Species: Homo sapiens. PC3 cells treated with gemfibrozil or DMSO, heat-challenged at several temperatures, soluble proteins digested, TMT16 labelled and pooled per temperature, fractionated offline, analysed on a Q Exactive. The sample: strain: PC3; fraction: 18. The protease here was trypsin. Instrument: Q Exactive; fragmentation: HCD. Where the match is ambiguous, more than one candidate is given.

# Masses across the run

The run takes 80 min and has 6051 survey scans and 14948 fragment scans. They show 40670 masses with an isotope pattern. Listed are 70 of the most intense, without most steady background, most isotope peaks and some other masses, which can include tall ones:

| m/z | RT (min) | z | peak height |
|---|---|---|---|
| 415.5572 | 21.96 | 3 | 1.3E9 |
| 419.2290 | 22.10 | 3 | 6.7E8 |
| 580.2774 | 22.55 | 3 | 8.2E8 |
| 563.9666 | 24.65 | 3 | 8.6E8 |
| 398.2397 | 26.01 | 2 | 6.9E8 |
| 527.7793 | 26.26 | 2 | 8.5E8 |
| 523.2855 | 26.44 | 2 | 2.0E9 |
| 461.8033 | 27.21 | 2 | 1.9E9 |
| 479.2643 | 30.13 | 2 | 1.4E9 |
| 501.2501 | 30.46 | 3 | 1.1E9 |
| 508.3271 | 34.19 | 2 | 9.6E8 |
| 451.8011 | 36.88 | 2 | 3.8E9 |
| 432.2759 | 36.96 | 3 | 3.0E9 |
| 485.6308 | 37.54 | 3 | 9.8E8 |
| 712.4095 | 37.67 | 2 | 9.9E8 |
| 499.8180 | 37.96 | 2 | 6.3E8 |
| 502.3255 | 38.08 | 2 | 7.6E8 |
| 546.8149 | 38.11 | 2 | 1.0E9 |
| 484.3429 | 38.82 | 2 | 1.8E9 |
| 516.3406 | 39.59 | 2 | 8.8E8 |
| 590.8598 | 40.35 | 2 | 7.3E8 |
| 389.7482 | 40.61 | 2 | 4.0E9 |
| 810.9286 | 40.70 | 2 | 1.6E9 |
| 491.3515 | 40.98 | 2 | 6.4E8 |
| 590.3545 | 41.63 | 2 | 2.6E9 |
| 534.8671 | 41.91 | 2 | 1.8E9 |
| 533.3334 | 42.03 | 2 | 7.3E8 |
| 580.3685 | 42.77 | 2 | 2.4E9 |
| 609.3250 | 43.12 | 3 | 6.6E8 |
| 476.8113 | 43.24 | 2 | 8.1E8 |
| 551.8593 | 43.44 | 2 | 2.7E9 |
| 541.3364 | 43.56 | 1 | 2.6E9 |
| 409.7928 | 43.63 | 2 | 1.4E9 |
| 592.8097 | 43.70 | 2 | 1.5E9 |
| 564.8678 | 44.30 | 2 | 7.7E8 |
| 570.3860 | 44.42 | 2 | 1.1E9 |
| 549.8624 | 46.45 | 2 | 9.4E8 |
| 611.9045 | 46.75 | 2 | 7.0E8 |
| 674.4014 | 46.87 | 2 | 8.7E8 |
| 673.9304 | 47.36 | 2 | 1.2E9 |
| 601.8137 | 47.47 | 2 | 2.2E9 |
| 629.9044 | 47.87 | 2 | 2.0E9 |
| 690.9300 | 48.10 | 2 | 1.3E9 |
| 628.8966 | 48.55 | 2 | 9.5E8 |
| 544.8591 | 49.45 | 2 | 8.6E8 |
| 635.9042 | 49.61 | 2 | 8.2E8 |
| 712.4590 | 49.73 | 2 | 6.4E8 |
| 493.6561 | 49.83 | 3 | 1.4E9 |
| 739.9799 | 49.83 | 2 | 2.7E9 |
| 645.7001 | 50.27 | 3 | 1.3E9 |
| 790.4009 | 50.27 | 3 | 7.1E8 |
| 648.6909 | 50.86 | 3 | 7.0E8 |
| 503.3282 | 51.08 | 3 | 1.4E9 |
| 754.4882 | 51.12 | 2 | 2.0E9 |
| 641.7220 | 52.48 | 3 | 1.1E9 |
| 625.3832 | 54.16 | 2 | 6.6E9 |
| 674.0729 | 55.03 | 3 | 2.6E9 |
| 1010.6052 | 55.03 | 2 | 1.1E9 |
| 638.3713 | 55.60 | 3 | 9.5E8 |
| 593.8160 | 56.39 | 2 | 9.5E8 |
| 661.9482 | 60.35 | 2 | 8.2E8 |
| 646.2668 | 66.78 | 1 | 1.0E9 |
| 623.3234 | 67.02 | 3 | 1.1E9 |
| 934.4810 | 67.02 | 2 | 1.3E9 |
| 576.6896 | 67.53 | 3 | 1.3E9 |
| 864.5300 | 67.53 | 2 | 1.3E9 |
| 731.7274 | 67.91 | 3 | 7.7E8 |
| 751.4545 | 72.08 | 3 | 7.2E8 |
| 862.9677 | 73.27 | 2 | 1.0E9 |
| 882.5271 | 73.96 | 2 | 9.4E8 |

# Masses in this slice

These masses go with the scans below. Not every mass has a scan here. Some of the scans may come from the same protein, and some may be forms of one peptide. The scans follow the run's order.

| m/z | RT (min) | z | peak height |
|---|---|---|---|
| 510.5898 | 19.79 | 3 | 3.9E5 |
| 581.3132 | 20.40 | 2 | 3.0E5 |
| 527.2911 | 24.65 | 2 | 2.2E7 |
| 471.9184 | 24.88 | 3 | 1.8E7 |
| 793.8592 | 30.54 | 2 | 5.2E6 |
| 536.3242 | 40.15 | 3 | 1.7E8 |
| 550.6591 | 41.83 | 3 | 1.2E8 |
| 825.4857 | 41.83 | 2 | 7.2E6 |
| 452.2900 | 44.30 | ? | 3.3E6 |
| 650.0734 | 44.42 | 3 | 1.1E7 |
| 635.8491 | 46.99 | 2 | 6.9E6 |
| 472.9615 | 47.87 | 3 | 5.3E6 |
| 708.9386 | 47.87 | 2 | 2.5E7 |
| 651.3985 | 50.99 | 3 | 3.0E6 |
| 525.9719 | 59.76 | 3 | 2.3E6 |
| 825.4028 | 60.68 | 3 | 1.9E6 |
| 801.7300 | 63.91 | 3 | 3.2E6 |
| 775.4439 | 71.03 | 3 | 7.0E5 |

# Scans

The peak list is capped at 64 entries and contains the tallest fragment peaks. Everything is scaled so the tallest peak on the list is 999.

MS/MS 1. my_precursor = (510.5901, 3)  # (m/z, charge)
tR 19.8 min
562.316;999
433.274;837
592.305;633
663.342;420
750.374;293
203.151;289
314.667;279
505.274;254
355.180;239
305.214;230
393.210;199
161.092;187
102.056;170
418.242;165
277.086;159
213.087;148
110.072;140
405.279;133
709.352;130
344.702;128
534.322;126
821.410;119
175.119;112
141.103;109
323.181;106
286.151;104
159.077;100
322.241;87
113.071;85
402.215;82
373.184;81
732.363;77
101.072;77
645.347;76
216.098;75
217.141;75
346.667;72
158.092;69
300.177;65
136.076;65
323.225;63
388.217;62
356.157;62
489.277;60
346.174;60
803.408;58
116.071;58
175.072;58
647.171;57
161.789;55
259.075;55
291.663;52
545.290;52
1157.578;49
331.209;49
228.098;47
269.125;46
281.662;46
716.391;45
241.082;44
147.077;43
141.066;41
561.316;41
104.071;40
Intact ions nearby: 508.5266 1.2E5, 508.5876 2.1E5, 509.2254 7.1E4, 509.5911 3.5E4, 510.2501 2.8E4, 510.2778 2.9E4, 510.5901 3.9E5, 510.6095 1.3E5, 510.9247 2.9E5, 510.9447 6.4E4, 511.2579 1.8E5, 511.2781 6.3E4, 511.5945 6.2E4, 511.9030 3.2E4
Candidate peptides:
1. [+304.2071]-QEM[+15.9949]ASASSSQR[+28.0313] - favoured, 75%
2. another sequence or form - outside chance, 25%
Protein: Heterogeneous nuclear ribonucleoprotein A1 (HNRNPA1, P09651) (or a close relative), if the peptide is right
Ions assigned:
m/z 101.07: immonium Q
m/z 102.06: immonium E
m/z 141.07: internal AS-H2O
m/z 147.08: internal SS-CO
m/z 159.08: internal AS
m/z 175.07: internal SS
m/z 203.15: y1
m/z 216.10: internal SQ
m/z 259.08: internal EM[+15.9949]-H2O
m/z 277.09: internal EM[+15.9949]
m/z 305.21: cleaved tag
m/z 331.21: y2
m/z 405.28: a1
m/z 418.24: y3
m/z 433.27: b1
m/z 505.27: y4
m/z 534.32: a2
m/z 545.29: b2-NH3
m/z 562.32: b2
m/z 592.31: y5
m/z 663.34: y6
m/z 709.35: b3
m/z 716.39: b4-CH4SO
m/z 732.36: y7-H2O
m/z 750.37: y7
m/z 803.41: y8-H2O
m/z 821.41: y8

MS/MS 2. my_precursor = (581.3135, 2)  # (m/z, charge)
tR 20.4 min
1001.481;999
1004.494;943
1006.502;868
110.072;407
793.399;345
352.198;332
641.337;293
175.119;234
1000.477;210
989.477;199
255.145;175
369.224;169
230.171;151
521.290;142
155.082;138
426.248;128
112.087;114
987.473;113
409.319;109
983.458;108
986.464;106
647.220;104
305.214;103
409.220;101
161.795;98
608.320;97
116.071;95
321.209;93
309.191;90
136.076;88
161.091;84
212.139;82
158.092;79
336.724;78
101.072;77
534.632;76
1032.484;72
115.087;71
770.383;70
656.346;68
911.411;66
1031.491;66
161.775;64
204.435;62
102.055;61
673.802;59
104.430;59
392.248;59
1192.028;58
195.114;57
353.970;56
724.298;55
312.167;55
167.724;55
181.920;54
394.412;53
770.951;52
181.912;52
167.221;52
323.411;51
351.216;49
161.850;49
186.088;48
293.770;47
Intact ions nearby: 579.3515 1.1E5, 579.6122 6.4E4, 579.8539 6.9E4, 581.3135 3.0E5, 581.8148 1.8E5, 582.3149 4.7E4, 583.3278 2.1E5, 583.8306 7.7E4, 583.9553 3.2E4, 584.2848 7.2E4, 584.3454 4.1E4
Candidate peptides:
1. [+304.2071]-SESQGPPR - secure, 99%
Protein: 26S proteasome non-ATPase regulatory subunit 9 (PSMD9, O00233)
Ions assigned:
m/z 101.07: immonium Q
m/z 102.06: immonium E
m/z 112.09: immonium R-NH3
m/z 158.09: y1-NH3
m/z 175.12: y1
m/z 255.15: y2-NH3
m/z 305.21: cleaved tag
m/z 312.17: y6-H2O^2
m/z 351.22: y3-H2O
m/z 352.20: y3-NH3
m/z 369.22: y3
m/z 392.25: b1
m/z 409.22: y4-NH3
m/z 426.25: y4
m/z 521.29: b2
m/z 608.32: b3
m/z 641.34: y6
m/z 770.38: y7
m/z 793.40: b5

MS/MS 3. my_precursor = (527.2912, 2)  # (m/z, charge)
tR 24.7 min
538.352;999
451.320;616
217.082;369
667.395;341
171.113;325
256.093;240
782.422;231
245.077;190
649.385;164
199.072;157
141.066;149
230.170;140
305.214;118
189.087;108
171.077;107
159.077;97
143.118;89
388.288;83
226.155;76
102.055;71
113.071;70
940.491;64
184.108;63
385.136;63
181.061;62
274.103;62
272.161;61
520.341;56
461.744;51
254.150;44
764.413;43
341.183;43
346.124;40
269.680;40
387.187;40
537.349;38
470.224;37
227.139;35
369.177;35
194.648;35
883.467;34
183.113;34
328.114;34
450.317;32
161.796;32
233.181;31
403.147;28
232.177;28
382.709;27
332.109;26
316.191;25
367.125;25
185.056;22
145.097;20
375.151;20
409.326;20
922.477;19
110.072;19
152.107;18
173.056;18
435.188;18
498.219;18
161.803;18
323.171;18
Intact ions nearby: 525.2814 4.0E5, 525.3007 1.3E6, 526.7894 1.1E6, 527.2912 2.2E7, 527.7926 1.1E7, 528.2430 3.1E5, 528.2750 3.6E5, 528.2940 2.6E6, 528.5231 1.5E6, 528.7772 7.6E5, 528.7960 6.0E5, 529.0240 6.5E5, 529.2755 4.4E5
Candidate peptides:
1. LGTDESK[+304.2071] - secure, 99%
Protein: Annexin A11 (ANXA11, P50995)
Ions assigned:
m/z 102.06: immonium E
m/z 141.07: internal GT-H2O
m/z 143.12: a2
m/z 159.08: internal GT
m/z 171.11: b2
m/z 189.09: internal TD-CO
m/z 199.07: internal TD-H2O
m/z 217.08: internal TD
m/z 245.08: internal DE
m/z 254.15: b3-H2O
m/z 256.09: internal GTD-H2O
m/z 272.16: b3
m/z 274.10: internal GTD
m/z 305.21: cleaved tag
m/z 328.11: internal TDE-H2O
m/z 332.11: internal DES
m/z 346.12: internal TDE
m/z 369.18: b4-H2O
m/z 382.71: y4-H2O^2
m/z 387.19: b4
m/z 403.15: internal GTDE
m/z 451.32: y1
m/z 461.74: y6-H2O^2
m/z 498.22: b5-H2O
m/z 520.34: y2-H2O
m/z 538.35: y2
m/z 649.39: y3-H2O
m/z 667.40: y3
m/z 764.41: y4-H2O
m/z 782.42: y4
m/z 883.47: y5
m/z 922.48: y6-H2O
m/z 940.49: y6

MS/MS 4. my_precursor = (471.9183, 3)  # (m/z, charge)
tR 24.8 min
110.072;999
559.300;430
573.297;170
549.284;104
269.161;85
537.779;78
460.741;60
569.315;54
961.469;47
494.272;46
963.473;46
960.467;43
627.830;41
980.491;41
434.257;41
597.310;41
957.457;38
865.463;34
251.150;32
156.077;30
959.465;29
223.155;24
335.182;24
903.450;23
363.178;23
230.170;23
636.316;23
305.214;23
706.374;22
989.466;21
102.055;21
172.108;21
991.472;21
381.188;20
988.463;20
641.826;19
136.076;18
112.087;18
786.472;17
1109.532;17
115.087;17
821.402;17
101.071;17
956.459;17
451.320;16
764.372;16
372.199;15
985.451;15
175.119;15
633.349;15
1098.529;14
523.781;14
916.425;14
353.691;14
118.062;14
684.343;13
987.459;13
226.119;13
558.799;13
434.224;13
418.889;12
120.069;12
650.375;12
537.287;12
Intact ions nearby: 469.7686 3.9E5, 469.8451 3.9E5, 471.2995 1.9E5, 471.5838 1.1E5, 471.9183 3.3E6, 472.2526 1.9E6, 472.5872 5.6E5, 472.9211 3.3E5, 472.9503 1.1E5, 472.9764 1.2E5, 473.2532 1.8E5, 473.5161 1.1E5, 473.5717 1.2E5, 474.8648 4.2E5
Candidate peptides:
1. [+304.2071]-EDSQRPGAHL - secure, 99%
Protein: Heterogeneous nuclear ribonucleoprotein A1 (HNRNPA1, P09651) (or a close relative)
Ions assigned:
m/z 101.07: immonium Q
m/z 102.06: immonium E
m/z 110.07: immonium H
m/z 112.09: immonium R-NH3
m/z 226.12: internal PGA
m/z 251.15: y2-H2O
m/z 269.16: y2
m/z 305.21: cleaved tag
m/z 363.18: internal PGAH
m/z 372.20: internal SQR
m/z 434.26: b1
m/z 460.74: b5^2
m/z 494.27: y5
m/z 537.78: b7^2
m/z 549.28: b2
m/z 573.30: b8^2
m/z 633.35: y6-NH3
m/z 636.32: b3
m/z 641.83: b9^2
m/z 650.38: y6
m/z 764.37: b4
m/z 865.46: y8
m/z 903.45: b5-NH3
m/z 963.47: y9-NH3
m/z 980.49: y9

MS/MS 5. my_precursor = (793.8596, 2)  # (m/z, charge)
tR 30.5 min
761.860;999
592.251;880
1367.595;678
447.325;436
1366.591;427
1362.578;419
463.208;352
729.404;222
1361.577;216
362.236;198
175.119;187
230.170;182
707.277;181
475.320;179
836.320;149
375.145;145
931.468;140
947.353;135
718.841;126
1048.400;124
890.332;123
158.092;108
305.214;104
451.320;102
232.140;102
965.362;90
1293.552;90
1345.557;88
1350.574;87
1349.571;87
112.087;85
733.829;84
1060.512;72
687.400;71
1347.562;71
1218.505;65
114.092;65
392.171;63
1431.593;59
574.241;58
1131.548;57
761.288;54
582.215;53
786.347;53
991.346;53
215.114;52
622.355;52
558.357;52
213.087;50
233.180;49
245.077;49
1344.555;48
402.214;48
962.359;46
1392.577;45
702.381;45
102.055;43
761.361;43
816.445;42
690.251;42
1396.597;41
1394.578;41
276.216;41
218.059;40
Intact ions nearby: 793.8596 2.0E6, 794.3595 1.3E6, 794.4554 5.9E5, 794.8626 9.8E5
Candidate peptides:
1. [+304.2071]-GIM[+15.9949]EEDEAC[+57.0215]GR - secure, 99%
Protein: Junction plakoglobin (JUP, P14923)
Ions assigned:
m/z 102.06: immonium E
m/z 112.09: immonium R-NH3
m/z 158.09: y1-NH3
m/z 175.12: y1
m/z 215.11: y2-NH3
m/z 232.14: y2
m/z 305.21: cleaved tag
m/z 362.24: b1
m/z 375.15: y3-NH3
m/z 392.17: y3
m/z 447.33: a2
m/z 463.21: y4
m/z 475.32: b2
m/z 558.36: b3-CH4SO
m/z 574.24: y5-H2O
m/z 592.25: y5
m/z 622.36: b3
m/z 687.40: b4-CH4SO
m/z 690.25: y6-NH3
m/z 707.28: y6
m/z 761.86: p-CH4SO^2
m/z 816.45: b5-CH4SO
m/z 836.32: y7
m/z 931.47: b6-CH4SO
m/z 947.35: y8-H2O
m/z 965.36: y8
m/z 1048.40: y9-CH4SO
m/z 1060.51: b7-CH4SO
m/z 1131.55: b8-CH4SO
m/z 1394.58: b10-H2O

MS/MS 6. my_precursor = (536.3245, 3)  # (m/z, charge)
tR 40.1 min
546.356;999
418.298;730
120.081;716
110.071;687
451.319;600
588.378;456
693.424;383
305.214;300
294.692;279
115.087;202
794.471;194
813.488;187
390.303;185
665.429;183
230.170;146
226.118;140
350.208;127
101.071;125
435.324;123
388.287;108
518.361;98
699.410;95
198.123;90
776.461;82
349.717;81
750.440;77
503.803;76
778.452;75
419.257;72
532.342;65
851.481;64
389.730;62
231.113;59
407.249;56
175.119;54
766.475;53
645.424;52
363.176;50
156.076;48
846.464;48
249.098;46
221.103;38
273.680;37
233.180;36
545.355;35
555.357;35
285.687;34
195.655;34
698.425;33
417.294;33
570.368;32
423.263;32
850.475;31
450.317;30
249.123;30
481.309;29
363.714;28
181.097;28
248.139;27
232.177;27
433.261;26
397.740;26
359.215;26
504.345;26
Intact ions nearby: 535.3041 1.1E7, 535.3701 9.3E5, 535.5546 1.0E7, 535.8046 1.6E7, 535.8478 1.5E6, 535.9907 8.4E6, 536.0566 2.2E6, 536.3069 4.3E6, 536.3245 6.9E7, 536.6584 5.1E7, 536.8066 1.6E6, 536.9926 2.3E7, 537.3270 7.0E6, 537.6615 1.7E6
Candidate peptides:
1. [+304.2071]-LQFTPQHK[+304.2071] - secure, 99%
Protein: Fermitin family homolog 2 (FERMT2, Q96AC1)
Ions assigned:
m/z 101.07: immonium Q
m/z 110.07: immonium H
m/z 120.08: immonium F
m/z 198.12: internal PQ-CO
m/z 226.12: internal PQ
m/z 231.11: internal FT-H2O
m/z 249.12: internal FT
m/z 294.69: y2^2
m/z 305.21: cleaved tag
m/z 350.21: y3-NH3^2
m/z 363.18: internal PQH
m/z 390.30: a1
m/z 407.25: y4^2
m/z 418.30: b1
m/z 451.32: y1
m/z 518.36: a2
m/z 546.36: b2
m/z 570.37: y2-H2O
m/z 588.38: y2
m/z 665.43: a3
m/z 693.42: b3
m/z 698.43: y3-H2O
m/z 699.41: y3-NH3
m/z 766.48: a4
m/z 776.46: b4-H2O
m/z 794.47: b4
m/z 813.49: y4

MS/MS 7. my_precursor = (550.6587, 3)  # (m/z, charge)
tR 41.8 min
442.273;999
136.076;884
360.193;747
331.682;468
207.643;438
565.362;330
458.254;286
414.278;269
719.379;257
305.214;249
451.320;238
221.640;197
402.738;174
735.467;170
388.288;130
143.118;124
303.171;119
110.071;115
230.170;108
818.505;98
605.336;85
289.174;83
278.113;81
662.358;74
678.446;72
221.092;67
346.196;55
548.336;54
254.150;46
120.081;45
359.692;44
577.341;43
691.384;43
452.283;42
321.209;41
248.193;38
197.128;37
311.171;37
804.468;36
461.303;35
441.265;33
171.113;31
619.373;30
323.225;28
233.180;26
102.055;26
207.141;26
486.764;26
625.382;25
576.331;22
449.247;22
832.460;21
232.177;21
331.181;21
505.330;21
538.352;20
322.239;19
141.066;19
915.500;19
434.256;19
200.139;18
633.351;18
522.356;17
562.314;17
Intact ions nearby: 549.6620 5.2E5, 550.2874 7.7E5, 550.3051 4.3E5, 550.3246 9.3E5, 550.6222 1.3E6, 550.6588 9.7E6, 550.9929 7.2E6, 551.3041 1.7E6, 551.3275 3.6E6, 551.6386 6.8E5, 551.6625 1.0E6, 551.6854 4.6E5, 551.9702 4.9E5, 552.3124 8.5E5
Candidate peptides:
1. [+304.2071]-HYGGLT[-18.0106]GLNK[+304.2071] - probable, 90%
Protein: Phosphoglycerate mutase 2 (PGAM2, P15259) (or a close relative)
Ions assigned:
m/z 110.07: immonium H
m/z 136.08: immonium Y
m/z 141.07: internal T[-18.0106]G
m/z 143.12: internal GL-CO
m/z 171.11: internal GL
m/z 197.13: internal LT[-18.0106]
m/z 221.09: internal YG
m/z 221.64: b1^2
m/z 254.15: internal GLT[-18.0106]
m/z 278.11: internal YGG
m/z 303.17: b2^2
m/z 305.21: cleaved tag
m/z 311.17: internal GGLT[-18.0106]
m/z 331.68: b3^2
m/z 360.19: b4^2
m/z 414.28: a1
m/z 442.27: b1
m/z 449.25: b6-H2O^2
m/z 451.32: y1
m/z 458.25: b6^2
m/z 486.76: b7^2
m/z 548.34: y2-NH3
m/z 565.36: y2
m/z 577.34: a2
m/z 605.34: b2
m/z 662.36: b3
m/z 678.45: y3
m/z 691.38: a4
m/z 719.38: b4
m/z 735.47: y4
m/z 804.47: a5
m/z 818.51: y5
m/z 832.46: b5
m/z 915.50: b6

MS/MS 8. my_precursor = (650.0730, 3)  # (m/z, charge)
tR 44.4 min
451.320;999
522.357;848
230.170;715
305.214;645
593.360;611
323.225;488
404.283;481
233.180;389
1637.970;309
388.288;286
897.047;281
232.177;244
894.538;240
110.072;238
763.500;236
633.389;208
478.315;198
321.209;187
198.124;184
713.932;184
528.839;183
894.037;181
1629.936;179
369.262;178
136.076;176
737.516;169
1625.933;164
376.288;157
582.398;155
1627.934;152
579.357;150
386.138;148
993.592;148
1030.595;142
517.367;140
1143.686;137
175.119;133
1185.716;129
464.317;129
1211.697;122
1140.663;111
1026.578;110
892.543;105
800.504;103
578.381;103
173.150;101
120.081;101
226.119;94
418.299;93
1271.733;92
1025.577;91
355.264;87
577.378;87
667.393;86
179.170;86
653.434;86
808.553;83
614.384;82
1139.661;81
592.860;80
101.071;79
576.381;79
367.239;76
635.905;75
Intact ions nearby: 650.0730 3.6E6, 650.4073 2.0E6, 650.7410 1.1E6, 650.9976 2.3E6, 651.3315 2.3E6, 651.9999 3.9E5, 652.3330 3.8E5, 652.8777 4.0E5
Candidate peptides:
1. [+304.2071]-K[+304.2071]AFTELQAK[+304.2071] - secure, 99%
Protein: Prefoldin subunit 1 (PFDN1, O60925)
Ions assigned:
m/z 101.07: immonium Q
m/z 120.08: immonium F
m/z 305.21: cleaved tag
m/z 369.26: b1^2
m/z 451.32: y1
m/z 478.32: b3^2
m/z 522.36: y2
m/z 528.84: b4^2
m/z 593.36: b5^2
m/z 633.39: y3-NH3
m/z 713.93: b7^2
m/z 737.52: b1
m/z 763.50: y4
m/z 808.55: b2
m/z 892.54: y5
m/z 993.59: y6
m/z 1140.66: y7
m/z 1185.72: b5
m/z 1211.70: y8

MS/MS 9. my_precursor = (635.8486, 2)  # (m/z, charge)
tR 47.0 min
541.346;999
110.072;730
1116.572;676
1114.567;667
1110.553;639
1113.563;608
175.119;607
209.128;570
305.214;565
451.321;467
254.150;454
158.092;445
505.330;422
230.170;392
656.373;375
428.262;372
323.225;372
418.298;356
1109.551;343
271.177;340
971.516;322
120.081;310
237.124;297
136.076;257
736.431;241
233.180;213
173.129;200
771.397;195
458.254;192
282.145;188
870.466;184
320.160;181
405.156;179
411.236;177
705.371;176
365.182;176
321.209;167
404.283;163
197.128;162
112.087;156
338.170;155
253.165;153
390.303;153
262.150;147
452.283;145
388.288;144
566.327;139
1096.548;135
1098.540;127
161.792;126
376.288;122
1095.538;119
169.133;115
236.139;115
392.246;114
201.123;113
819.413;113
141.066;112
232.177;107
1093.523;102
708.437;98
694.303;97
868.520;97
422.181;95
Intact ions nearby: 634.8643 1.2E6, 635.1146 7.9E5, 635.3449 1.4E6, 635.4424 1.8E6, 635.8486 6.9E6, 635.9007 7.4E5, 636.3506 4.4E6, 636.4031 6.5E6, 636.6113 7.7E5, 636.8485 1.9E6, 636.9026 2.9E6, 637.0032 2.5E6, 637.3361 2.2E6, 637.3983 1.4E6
Candidate peptides:
1. [+304.2071]-FNAVLC[+57.0215]SR - probable, 90%
Protein: Annexin A11 (ANXA11, P50995)
Ions assigned:
m/z 112.09: immonium R-NH3
m/z 120.08: immonium F
m/z 158.09: y1-NH3
m/z 175.12: y1
m/z 262.15: y2
m/z 305.21: cleaved tag
m/z 405.16: y3-NH3
m/z 422.18: y3
m/z 452.28: b1
m/z 566.33: b2
m/z 705.37: y6
m/z 708.44: a4
m/z 736.43: b4
m/z 819.41: y7

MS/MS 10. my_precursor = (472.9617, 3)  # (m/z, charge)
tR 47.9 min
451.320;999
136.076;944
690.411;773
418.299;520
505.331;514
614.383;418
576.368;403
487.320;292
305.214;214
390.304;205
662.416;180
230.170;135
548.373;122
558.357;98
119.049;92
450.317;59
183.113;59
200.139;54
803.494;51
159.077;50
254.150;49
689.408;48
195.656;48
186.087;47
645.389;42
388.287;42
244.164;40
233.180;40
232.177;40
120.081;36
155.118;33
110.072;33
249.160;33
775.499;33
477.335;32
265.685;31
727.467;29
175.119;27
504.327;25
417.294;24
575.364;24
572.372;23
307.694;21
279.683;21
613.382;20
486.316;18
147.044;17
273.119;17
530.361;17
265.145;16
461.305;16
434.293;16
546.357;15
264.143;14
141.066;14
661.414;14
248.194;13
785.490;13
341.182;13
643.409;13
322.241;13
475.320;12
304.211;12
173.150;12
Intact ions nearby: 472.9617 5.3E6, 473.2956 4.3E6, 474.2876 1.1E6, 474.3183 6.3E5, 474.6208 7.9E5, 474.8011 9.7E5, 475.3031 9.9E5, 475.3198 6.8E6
Candidate peptides:
1. [+304.2071]-ISANLYK[+304.2071] - probable, 95%
Protein: Cullin-4B (CUL4B, Q13620)
Ions assigned:
m/z 136.08: immonium Y
m/z 141.07: internal SA-H2O
m/z 159.08: internal SA
m/z 186.09: internal AN
m/z 273.12: internal SAN
m/z 305.21: cleaved tag
m/z 307.69: y2^2
m/z 390.30: a1
m/z 418.30: b1
m/z 434.29: y1-NH3
m/z 451.32: y1
m/z 477.34: a2
m/z 487.32: b2-H2O
m/z 505.33: b2
m/z 548.37: a3
m/z 558.36: b3-H2O
m/z 576.37: b3
m/z 614.38: y2
m/z 662.42: a4
m/z 690.41: b4
m/z 727.47: y3
m/z 775.50: a5
m/z 785.49: b5-H2O
m/z 803.49: b5

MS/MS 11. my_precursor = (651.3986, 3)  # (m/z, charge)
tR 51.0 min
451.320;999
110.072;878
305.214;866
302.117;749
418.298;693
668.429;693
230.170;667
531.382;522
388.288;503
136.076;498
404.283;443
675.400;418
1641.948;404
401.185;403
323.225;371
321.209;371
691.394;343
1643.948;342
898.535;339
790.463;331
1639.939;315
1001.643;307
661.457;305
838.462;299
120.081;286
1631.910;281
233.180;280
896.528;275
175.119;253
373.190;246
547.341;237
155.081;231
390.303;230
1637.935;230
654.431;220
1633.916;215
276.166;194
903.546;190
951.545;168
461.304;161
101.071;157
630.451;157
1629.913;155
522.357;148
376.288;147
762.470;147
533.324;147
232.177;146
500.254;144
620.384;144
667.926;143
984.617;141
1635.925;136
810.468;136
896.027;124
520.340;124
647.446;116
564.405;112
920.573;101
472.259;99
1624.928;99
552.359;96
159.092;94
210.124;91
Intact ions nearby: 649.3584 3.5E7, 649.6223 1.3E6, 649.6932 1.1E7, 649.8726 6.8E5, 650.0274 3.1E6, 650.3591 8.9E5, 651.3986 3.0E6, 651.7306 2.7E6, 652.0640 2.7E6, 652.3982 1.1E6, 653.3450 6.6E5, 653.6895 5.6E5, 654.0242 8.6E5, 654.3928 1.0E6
Candidate peptides:
1. [+304.2071]-LEQYIPSRPLK[+304.2071] - secure, 99%
Protein: Choline/ethanolamine kinase (CHKB, Q9Y259)
Ions assigned:
m/z 101.07: immonium Q
m/z 136.08: immonium Y
m/z 305.21: cleaved tag
m/z 390.30: a1
m/z 418.30: b1
m/z 451.32: y1
m/z 547.34: b2
m/z 564.41: y2
m/z 661.46: y3
m/z 675.40: b3
m/z 810.47: a4
m/z 838.46: b4
m/z 951.55: b5
m/z 984.62: y6-NH3
m/z 1001.64: y6

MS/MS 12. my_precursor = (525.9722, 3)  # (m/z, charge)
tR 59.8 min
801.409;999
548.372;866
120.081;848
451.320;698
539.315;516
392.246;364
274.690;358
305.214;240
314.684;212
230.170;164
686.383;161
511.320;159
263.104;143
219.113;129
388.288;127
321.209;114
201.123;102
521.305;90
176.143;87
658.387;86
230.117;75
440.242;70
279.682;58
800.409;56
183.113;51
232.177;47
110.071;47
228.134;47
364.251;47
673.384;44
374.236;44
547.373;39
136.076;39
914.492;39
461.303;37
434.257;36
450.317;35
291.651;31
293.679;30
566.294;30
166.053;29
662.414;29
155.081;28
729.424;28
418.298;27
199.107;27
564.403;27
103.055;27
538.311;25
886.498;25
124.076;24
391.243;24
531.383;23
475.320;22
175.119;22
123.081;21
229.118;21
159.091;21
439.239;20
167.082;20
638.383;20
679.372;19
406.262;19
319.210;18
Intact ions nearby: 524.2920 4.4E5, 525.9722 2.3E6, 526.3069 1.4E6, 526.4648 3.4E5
Candidate peptides:
1. [+304.2071]-SFFDLNPK[+304.2071] - secure, 99%
Protein: Fermitin family homolog 2 (FERMT2, Q96AC1) (or a close relative)
Ions assigned:
m/z 120.08: immonium F
m/z 201.12: internal DL-CO
m/z 228.13: internal LN
m/z 229.12: internal DL
m/z 263.10: internal FD
m/z 274.69: y2^2
m/z 305.21: cleaved tag
m/z 364.25: a1
m/z 392.25: b1
m/z 451.32: y1
m/z 511.32: a2
m/z 521.31: b2-H2O
m/z 539.32: b2
m/z 548.37: y2
m/z 658.39: a3
m/z 662.41: y3
m/z 686.38: b3
m/z 801.41: b4
m/z 886.50: a5
m/z 914.49: b5

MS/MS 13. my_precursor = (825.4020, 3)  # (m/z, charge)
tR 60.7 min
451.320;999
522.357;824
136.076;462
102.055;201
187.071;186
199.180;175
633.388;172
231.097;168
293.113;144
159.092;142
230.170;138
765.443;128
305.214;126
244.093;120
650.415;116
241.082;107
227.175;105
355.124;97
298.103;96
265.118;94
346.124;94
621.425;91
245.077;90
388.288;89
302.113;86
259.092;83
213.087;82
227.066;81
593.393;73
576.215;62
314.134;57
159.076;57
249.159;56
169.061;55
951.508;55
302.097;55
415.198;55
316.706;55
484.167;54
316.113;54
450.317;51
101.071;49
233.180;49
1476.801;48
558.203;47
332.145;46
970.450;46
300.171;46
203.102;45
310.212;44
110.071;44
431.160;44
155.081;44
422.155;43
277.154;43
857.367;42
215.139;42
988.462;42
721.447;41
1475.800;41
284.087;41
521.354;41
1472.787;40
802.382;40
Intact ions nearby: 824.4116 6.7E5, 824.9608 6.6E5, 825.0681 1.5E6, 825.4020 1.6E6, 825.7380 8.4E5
Candidate peptides: unknown

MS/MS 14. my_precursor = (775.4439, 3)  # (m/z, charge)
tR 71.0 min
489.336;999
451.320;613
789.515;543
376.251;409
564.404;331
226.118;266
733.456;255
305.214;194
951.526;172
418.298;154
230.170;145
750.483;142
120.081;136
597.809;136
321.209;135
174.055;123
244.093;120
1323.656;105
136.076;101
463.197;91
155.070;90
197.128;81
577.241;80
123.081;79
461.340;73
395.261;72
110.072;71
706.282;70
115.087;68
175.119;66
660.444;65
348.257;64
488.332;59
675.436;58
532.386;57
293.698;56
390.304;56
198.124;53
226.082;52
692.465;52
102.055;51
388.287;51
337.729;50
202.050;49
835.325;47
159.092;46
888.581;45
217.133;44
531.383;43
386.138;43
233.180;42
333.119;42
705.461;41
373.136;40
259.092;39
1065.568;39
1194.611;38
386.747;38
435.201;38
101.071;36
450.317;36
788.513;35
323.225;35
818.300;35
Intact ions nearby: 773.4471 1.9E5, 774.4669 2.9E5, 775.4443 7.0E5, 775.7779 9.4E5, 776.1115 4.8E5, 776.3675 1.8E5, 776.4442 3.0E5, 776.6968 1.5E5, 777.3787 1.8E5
Candidate peptides:
1. [+304.2071]-ALPFW[+31.9898]NEEIVPQIK[+304.2071] - probable, 90%
Protein: Phosphoglycerate mutase 2 (PGAM2, P15259) (or a close relative)
Ions assigned:
m/z 101.07: immonium Q
m/z 102.06: immonium E
m/z 120.08: immonium F
m/z 159.09: immonium W
m/z 197.13: internal VP
m/z 198.12: internal PQ-CO
m/z 226.08: internal NE-H2O
m/z 226.12: internal PQ
m/z 244.09: internal NE
m/z 259.09: internal EE
m/z 305.21: cleaved tag
m/z 333.12: internal W[+31.9898]N
m/z 348.26: a1
m/z 373.14: internal NEE
m/z 376.25: b1
m/z 386.75: y4-NH3^2
m/z 395.26: y4^2
m/z 451.32: y1
m/z 461.34: a2
m/z 463.20: internal PFW[+31.9898]
m/z 489.34: b2
m/z 564.40: y2
m/z 577.24: internal PFW[+31.9898]N
m/z 675.44: y3-NH3
m/z 692.47: y3
m/z 705.46: a4
m/z 706.28: internal PFW[+31.9898]NE
m/z 733.46: b4
m/z 789.52: y4
m/z 835.33: internal PFW[+31.9898]NEE
m/z 888.58: y5
m/z 951.53: b5
m/z 1065.57: b6
m/z 1194.61: b7
m/z 1323.66: b8

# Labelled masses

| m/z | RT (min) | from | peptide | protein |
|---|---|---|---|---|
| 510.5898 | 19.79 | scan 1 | [+304.2071]-QEM[+15.9949]ASASSSQR[+28.0313] (uncertain) | HNRNPA1 (or a close relative), if the peptide is right |
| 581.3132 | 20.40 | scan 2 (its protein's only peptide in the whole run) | [+304.2071]-SESQGPPR | PSMD9 (rests on one peptide) |
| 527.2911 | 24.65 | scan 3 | LGTDESK[+304.2071] | ANXA11 |
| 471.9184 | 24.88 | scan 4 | [+304.2071]-EDSQRPGAHL | HNRNPA1 (or a close relative) |
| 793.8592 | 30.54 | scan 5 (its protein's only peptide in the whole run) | [+304.2071]-GIM[+15.9949]EEDEAC[+57.0215]GR | JUP (rests on one peptide) |
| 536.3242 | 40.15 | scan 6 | [+304.2071]-LQFTPQHK[+304.2071] | FERMT2 |
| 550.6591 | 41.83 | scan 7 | [+304.2071]-HYGGLT[-18.0106]GLNK[+304.2071] | PGAM2 (or a close relative) |
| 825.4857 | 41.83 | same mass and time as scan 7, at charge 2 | [+304.2071]-HYGGLT[-18.0106]GLNK[+304.2071] | PGAM2 (or a close relative) |
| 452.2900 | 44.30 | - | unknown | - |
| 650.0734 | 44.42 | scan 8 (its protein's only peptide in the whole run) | [+304.2071]-K[+304.2071]AFTELQAK[+304.2071] | PFDN1 (rests on one peptide) |
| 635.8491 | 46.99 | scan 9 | [+304.2071]-FNAVLC[+57.0215]SR | ANXA11 |
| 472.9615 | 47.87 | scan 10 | [+304.2071]-ISANLYK[+304.2071] | CUL4B |
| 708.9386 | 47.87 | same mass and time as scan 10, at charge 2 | [+304.2071]-ISANLYK[+304.2071] | CUL4B |
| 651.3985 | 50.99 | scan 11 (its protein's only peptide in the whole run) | [+304.2071]-LEQYIPSRPLK[+304.2071] | CHKB (rests on one peptide) |
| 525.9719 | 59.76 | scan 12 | [+304.2071]-SFFDLNPK[+304.2071] | FERMT2 (or a close relative) |
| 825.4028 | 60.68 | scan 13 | unknown | - |
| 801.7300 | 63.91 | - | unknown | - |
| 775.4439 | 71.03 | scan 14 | [+304.2071]-ALPFW[+31.9898]NEEIVPQIK[+304.2071] | PGAM2 (or a close relative) |

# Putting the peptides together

- Scans 3 and 9: 2 peptides of Annexin A11 (ANXA11, P50995). These scans cover residues 372-386 of its 505 residues.
- Scans 6 and 12: 2 peptides of Fermitin family homolog 2 (FERMT2, Q96AC1). These scans cover residues 90-97 and 278-285 of its 680 residues. 1 of the peptides could also come from a close relative.
- Scans 7 and 14: 2 peptides of Phosphoglycerate mutase 2 (PGAM2, P15259). These scans cover residues 91-100 and 163-176 of its 253 residues. Each could also come from a close relative.